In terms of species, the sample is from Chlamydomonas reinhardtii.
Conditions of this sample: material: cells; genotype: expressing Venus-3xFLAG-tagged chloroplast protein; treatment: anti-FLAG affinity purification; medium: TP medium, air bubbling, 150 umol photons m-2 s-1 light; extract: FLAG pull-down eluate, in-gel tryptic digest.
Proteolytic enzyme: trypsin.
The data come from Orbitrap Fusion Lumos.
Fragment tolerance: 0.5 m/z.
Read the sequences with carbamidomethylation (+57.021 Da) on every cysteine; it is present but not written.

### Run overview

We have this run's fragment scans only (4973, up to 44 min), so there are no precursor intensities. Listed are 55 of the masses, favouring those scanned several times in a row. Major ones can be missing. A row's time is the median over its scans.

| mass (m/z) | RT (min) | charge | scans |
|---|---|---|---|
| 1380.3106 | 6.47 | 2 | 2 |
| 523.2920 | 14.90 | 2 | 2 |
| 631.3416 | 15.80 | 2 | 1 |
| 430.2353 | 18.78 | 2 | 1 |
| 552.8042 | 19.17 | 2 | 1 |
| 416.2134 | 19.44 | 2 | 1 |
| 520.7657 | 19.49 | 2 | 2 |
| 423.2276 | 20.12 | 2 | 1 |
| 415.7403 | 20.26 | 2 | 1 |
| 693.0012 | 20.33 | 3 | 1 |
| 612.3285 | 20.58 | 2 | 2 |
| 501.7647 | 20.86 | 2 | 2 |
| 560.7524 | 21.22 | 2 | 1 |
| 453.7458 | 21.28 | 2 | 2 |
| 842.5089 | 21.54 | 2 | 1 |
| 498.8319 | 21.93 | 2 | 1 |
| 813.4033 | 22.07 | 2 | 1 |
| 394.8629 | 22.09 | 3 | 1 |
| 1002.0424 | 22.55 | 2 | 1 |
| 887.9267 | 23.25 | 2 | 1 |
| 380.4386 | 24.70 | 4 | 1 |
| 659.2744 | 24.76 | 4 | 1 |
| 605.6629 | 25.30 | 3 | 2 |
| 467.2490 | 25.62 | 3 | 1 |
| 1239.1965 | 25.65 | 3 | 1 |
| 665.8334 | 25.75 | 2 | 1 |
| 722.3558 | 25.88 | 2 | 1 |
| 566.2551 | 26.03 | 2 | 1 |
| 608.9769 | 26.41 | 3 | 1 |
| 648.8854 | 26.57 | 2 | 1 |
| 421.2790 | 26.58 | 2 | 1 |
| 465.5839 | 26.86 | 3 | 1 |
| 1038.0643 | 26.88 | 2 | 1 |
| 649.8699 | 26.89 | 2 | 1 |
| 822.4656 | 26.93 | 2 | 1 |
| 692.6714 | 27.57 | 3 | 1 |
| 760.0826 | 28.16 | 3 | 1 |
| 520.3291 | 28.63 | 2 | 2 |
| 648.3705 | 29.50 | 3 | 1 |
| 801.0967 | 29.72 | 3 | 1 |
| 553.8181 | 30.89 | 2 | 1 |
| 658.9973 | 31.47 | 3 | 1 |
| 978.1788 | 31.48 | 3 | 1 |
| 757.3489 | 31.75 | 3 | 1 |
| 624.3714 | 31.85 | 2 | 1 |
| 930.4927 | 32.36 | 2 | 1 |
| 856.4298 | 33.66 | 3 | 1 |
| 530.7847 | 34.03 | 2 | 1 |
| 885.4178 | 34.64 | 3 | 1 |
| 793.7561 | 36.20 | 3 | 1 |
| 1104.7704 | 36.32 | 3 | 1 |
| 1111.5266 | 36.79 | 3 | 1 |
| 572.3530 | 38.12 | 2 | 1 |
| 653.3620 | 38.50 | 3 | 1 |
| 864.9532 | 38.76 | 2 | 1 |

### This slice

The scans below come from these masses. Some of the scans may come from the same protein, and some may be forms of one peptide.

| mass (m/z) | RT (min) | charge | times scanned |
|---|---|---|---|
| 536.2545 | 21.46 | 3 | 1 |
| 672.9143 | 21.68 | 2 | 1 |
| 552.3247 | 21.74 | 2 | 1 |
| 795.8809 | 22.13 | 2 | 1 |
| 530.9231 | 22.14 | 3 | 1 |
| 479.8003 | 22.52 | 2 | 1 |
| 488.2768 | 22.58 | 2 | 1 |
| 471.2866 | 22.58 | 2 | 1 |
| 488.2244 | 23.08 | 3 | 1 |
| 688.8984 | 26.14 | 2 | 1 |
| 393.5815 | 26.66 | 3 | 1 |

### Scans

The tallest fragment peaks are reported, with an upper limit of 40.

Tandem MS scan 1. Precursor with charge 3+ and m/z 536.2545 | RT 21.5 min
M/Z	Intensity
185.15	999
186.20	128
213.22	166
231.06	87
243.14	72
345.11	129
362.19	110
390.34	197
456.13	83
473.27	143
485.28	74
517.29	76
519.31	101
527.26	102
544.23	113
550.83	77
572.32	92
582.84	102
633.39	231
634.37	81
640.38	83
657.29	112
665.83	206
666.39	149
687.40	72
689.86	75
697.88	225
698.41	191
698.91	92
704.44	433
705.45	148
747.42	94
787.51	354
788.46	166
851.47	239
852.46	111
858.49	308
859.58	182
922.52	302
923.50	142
Peptide candidates:
1. LVDDNQAM[Oxidation]ANESRK: 99%
From: Small ribosomal subunit protein uS3c (rps3, Q08365)
Fragment assignments: 185.15 a2, 213.22 b2, 390.34 y3, 519.31 y4, 582.84 y10++, 633.39 y5, 634.37 y5 isotope, 640.38 y11++, 687.40 y6-NH3, 697.88 y12++, 704.44 y6, 705.45 y6 isotope, 747.42 y13++, 851.47 y7, 852.46 y7 isotope, 922.52 y8, 923.50 y8 isotope

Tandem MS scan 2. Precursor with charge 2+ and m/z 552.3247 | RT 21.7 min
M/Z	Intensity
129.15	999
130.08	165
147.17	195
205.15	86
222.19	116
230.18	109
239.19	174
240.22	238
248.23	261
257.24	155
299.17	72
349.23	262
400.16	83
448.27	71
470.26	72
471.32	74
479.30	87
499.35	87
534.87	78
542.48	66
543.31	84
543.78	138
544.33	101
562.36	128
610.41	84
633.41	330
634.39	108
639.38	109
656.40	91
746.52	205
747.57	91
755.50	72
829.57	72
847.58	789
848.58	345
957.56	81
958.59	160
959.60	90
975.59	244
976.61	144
Peptide candidates:
1. KQTIANVTTK: 99%
From: Small ribosomal subunit protein uS3c (rps3, Q08365)
Fragment assignments: 129.15 y1-H2O, 147.17 y1, 230.18 y2-H2O, 239.19 b2-H2O, 240.22 b2-NH3, 248.23 y2, 257.24 b2, 349.23 y3, 448.27 y4, 471.32 b4, 479.30 b9++ or y9-H2O++, 542.48 b5, 543.31 precursor-H2O++, 562.36 y5, 633.41 y6, 634.39 y6 isotope, 639.38 b6-NH3, 656.40 b6, 746.52 y7, 747.57 y7 isotope, 755.50 b7, 829.57 y8-H2O, 847.58 y8, 848.58 y8 isotope, 957.56 b9, 958.59 y9-NH3, 959.60 y9-NH3 isotope, 975.59 y9, 976.61 y9 isotope

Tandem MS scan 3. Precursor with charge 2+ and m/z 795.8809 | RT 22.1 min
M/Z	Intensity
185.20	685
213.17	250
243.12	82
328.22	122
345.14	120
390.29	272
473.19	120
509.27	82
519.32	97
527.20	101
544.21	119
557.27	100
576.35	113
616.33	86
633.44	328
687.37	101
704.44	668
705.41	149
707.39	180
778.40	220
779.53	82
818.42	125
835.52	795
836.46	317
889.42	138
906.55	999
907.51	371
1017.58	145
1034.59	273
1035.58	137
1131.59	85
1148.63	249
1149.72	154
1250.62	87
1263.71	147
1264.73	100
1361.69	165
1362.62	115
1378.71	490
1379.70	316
Compared with scan 1, this peptide measures about 15.99 Da lighter. Recurring here: that scan's b2, y3, y4, y5 and y6. Moved by the same mass: scan 1's y7 to 835.52, y8 to 906.55.
Peptide candidates:
1. LVDDNQAMANESRK: 99%
From: Small ribosomal subunit protein uS3c (rps3, Q08365)
Fragment assignments: 185.20 a2, 213.17 b2, 328.22 b3, 390.29 y3, 519.32 y4, 557.27 b5, 616.33 y5-NH3, 633.44 y5, 687.37 y6-NH3, 704.44 y6, 705.41 y6 isotope, 818.42 y7-NH3, 835.52 y7, 836.46 y7 isotope, 889.42 y8-NH3, 906.55 y8, 907.51 y8 isotope, 1017.58 y9-NH3, 1034.59 y9, 1035.58 y9 isotope, 1131.59 y10-NH3, 1148.63 y10, 1149.72 y10 isotope, 1263.71 y11, 1264.73 y11 isotope, 1361.69 y12-NH3, 1362.62 y12-NH3 isotope, 1378.71 y12, 1379.70 y12 isotope

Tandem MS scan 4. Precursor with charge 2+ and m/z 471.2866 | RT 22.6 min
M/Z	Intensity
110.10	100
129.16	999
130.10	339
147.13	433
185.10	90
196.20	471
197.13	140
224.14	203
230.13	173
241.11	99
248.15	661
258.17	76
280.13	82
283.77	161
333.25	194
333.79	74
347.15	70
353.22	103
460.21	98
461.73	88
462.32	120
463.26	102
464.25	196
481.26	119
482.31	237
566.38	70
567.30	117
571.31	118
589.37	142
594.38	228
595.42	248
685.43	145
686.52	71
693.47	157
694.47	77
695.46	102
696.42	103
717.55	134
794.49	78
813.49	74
Peptide candidates:
1. [Gln->pyro-Glu]-QLKELVTK: 99%
From: Small ribosomal subunit protein uS3c (rps3, Q08365)
Fragment assignments: 129.16 y1-H2O, 147.13 y1, 230.13 y2-H2O, 248.15 y2, 347.15 y3, 353.22 b3, 460.21 y4, 462.32 precursor-H2O++, 464.25 b4-H2O, 482.31 b4, 589.37 y5, 595.42 b5, 694.47 b6, 717.55 y6, 813.49 y7-NH3

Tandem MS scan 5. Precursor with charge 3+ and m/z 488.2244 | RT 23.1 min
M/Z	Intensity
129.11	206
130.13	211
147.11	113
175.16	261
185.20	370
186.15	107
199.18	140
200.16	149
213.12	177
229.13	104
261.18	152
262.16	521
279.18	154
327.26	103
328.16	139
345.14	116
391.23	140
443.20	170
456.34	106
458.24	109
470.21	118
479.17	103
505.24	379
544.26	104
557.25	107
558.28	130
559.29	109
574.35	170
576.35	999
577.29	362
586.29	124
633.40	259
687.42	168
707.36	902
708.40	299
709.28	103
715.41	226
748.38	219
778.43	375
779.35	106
Against scan 3, this peptide measures about 128.10 Da lighter. The peaks in common include that scan's b2, b3 and b5. Moved by the same mass: scan 3's y3 to 262.16 (y2 here), y4 to 391.23 (y3 here), y5 to 505.24 (y4 here), y6 to 576.35 (y5 here), y7 to 707.36 (y6 here).
Peptide candidates:
1. LVDDNQAMANESR: 99%
From: Small ribosomal subunit protein uS3c (rps3, Q08365)
Fragment assignments: 175.16 y1, 185.20 a2, 213.12 b2, 262.16 y2, 328.16 b3, 391.23 y3, 443.20 b4, 505.24 y4, 557.25 b5, 558.28 y5-H2O, 576.35 y5, 577.29 y5 isotope, 707.36 y6, 708.40 y6 isotope, 778.43 y7, 779.35 y7 isotope

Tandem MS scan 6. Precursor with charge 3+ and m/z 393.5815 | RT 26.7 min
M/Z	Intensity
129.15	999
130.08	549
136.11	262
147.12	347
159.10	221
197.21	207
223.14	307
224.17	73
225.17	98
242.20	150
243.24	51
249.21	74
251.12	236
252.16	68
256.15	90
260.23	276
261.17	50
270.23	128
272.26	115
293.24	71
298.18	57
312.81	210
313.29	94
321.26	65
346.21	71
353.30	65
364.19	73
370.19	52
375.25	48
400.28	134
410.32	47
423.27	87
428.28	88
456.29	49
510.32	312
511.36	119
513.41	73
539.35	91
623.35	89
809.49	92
Peptide candidates:
1. KIKWISYLK: 99%
From: Small ribosomal subunit protein uS3c (rps3, Q08365)
Fragment assignments: 129.15 y1-H2O, 136.11 imm Y, 147.12 y1, 159.10 imm W, 225.17 b2-NH3, 242.20 b2, 256.15 y4++, 260.23 y2, 313.29 y7+++, 353.30 b3-NH3, 423.27 y3, 510.32 y4, 511.36 y4 isotope, 539.35 b4-NH3, 623.35 y5, 809.49 y6

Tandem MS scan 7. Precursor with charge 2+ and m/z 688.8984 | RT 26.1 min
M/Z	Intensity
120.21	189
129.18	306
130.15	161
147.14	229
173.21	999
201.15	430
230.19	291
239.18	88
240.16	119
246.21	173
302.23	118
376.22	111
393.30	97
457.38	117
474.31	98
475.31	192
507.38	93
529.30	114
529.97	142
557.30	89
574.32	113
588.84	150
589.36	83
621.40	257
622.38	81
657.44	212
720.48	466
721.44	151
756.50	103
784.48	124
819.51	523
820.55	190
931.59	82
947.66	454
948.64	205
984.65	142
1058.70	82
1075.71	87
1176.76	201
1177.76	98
Peptide candidates:
1. SITQKVVNNFVK: 99%
From: Small ribosomal subunit protein uS3c (rps3, Q08365)
Fragment assignments: 120.21 imm F, 129.18 y1-H2O, 147.14 y1, 173.21 a2, 201.15 b2, 246.21 y2, 302.23 b3, 376.22 y3-NH3, 393.30 y3, 474.31 y8++, 507.38 y4, 588.84 y10++, 621.40 y5, 622.38 y5 isotope, 657.44 b6, 720.48 y6, 721.44 y6 isotope, 756.50 b7, 819.51 y7, 820.55 y7 isotope, 947.66 y8, 948.64 y8 isotope, 984.65 b9, 1058.70 y9-NH3, 1075.71 y9, 1176.76 y10, 1177.76 y10 isotope

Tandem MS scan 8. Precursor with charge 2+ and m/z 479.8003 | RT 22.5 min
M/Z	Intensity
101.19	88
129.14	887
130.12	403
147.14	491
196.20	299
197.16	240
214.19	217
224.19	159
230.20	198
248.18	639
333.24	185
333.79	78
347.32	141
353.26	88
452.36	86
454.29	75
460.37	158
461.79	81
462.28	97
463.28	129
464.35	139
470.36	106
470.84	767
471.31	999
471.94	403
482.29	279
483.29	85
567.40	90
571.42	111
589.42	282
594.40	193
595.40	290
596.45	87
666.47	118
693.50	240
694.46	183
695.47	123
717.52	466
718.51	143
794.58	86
Relative to scan 4, the neutral mass is about 17.03 Da heavier. Shared peaks include scan 4's y1, y2, y3, y4, y5 and y6.
Peptide candidates:
1. QLKELVTK: 99%
From: Small ribosomal subunit protein uS3c (rps3, Q08365)
Fragment assignments: 101.19 a1, 129.14 y1-H2O, 147.14 y1, 214.19 a2, 224.19 b2-H2O, 230.20 y2-H2O, 248.18 y2, 347.32 y3, 353.26 b3-NH3, 460.37 y4, 470.84 precursor-H2O++, 482.29 b4-NH3, 483.29 b4-NH3 isotope, 571.42 y5-H2O, 589.42 y5, 594.40 b5-H2O, 595.40 b5-NH3, 596.45 b5-NH3 isotope, 693.50 b6-H2O, 717.52 y6, 718.51 y6 isotope, 794.58 b7-H2O

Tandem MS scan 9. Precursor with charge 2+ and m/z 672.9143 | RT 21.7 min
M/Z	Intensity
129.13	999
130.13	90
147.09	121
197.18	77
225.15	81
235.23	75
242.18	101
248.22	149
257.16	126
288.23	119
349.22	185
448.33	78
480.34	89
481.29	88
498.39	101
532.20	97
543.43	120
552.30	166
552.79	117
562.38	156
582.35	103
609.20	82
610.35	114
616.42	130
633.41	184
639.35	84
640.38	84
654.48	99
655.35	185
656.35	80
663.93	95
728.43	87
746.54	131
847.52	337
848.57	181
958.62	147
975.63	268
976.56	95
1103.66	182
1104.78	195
Compared with scan 2, this peptide measures about 241.18 Da heavier. The peaks in common include that scan's y2, y3, y4, y5, y6, y7, y8 and y9. Shifted by that mass: that scan's b2 to 498.39 (b4 here).
Peptide candidates:
1. IKKQTIANVTTK: 99%
From: Small ribosomal subunit protein uS3c (rps3, Q08365)
Fragment assignments: 129.13 y1-H2O, 147.09 y1, 225.15 b2-NH3, 242.18 b2, 248.22 y2, 349.22 y3, 448.33 y4, 480.34 b4-H2O, 498.39 b4, 552.30 y10++, 562.38 y5, 582.35 b5-NH3, 616.42 y6-NH3 or y11++, 633.41 y6, 663.93 precursor-H2O++, 728.43 y7-H2O, 746.54 y7, 847.52 y8, 848.57 y8 isotope, 958.62 y9-NH3, 975.63 y9, 976.56 y9 isotope, 1103.66 y10

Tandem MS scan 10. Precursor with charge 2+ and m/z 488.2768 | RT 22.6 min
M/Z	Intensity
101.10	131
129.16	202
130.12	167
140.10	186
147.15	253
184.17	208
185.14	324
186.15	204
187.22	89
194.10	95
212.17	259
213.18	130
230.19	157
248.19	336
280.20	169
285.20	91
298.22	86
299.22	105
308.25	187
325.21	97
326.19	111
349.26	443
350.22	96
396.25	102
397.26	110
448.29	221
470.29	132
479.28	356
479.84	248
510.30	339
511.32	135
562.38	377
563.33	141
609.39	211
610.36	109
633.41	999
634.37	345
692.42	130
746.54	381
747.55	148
Relative to scan 2, the neutral mass is about 128.10 Da lighter. Recurring here: scan 2's y1, y2, y3, y4, y5, y6 and y7.
Peptide candidates:
1. QTIANVTTK: 99%
From: Small ribosomal subunit protein uS3c (rps3, Q08365)
Fragment assignments: 101.10 a1, 129.16 y1-H2O, 147.15 y1, 212.17 b2-H2O, 230.19 b2, 248.19 y2, 325.21 b3-H2O, 326.19 b3-NH3, 349.26 y3, 350.22 y3 isotope, 396.25 b4-H2O, 397.26 b4-NH3, 448.29 y4, 479.28 precursor-H2O++, 510.30 b5-H2O, 562.38 y5, 563.33 y5 isotope, 609.39 b6-H2O, 633.41 y6, 634.37 y6 isotope, 746.54 y7, 747.55 y7 isotope

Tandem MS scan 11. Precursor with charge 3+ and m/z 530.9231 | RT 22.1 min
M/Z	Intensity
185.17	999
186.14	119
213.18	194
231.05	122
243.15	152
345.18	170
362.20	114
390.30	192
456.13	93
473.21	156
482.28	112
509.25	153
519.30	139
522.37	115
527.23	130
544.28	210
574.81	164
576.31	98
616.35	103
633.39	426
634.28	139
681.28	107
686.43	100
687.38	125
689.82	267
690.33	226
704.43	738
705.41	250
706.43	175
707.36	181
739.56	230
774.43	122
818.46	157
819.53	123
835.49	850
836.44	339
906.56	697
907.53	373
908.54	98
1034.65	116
Same neutral mass as scan 3, in a different charge state and at about the same time. Recurring here: scan 3's b2, y3, y4, y5, y6, y7, y8 and y9.
Peptide candidates:
1. LVDDNQAMANESRK: 99%
From: Small ribosomal subunit protein uS3c (rps3, Q08365)
Fragment assignments: 185.17 a2, 213.18 b2, 390.30 y3, 519.30 y4, 574.81 y10++, 616.35 y5-NH3, 633.39 y5, 634.28 y5 isotope, 686.43 y6-H2O, 687.38 y6-NH3, 689.82 y12++, 704.43 y6, 705.41 y6 isotope, 739.56 y13++, 818.46 y7-NH3, 835.49 y7, 836.44 y7 isotope, 906.56 y8, 907.53 y8 isotope, 1034.65 y9

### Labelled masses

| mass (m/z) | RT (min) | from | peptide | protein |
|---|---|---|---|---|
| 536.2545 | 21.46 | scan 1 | LVDDNQAM[Oxidation]ANESRK | rps3 |
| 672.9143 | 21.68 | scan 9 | IKKQTIANVTTK | rps3 |
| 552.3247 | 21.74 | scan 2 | KQTIANVTTK | rps3 |
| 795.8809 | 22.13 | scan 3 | LVDDNQAMANESRK | rps3 |
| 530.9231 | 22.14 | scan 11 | LVDDNQAMANESRK | rps3 |
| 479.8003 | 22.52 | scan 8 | QLKELVTK | rps3 |
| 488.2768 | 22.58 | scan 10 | QTIANVTTK | rps3 |
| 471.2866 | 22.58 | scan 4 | [Gln->pyro-Glu]-QLKELVTK | rps3 |
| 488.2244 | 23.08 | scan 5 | LVDDNQAMANESR | rps3 |
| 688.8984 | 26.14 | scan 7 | SITQKVVNNFVK | rps3 |
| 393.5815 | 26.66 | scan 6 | KIKWISYLK | rps3 |

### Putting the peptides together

- Scans 1, 2, 3, 4, 5, 6, 7, 8, 9, 10 and 11: 8 peptides of Small ribosomal subunit protein uS3c (rps3, Q08365). These scans cover residues 406-425 and 454-487 of its 712 residues.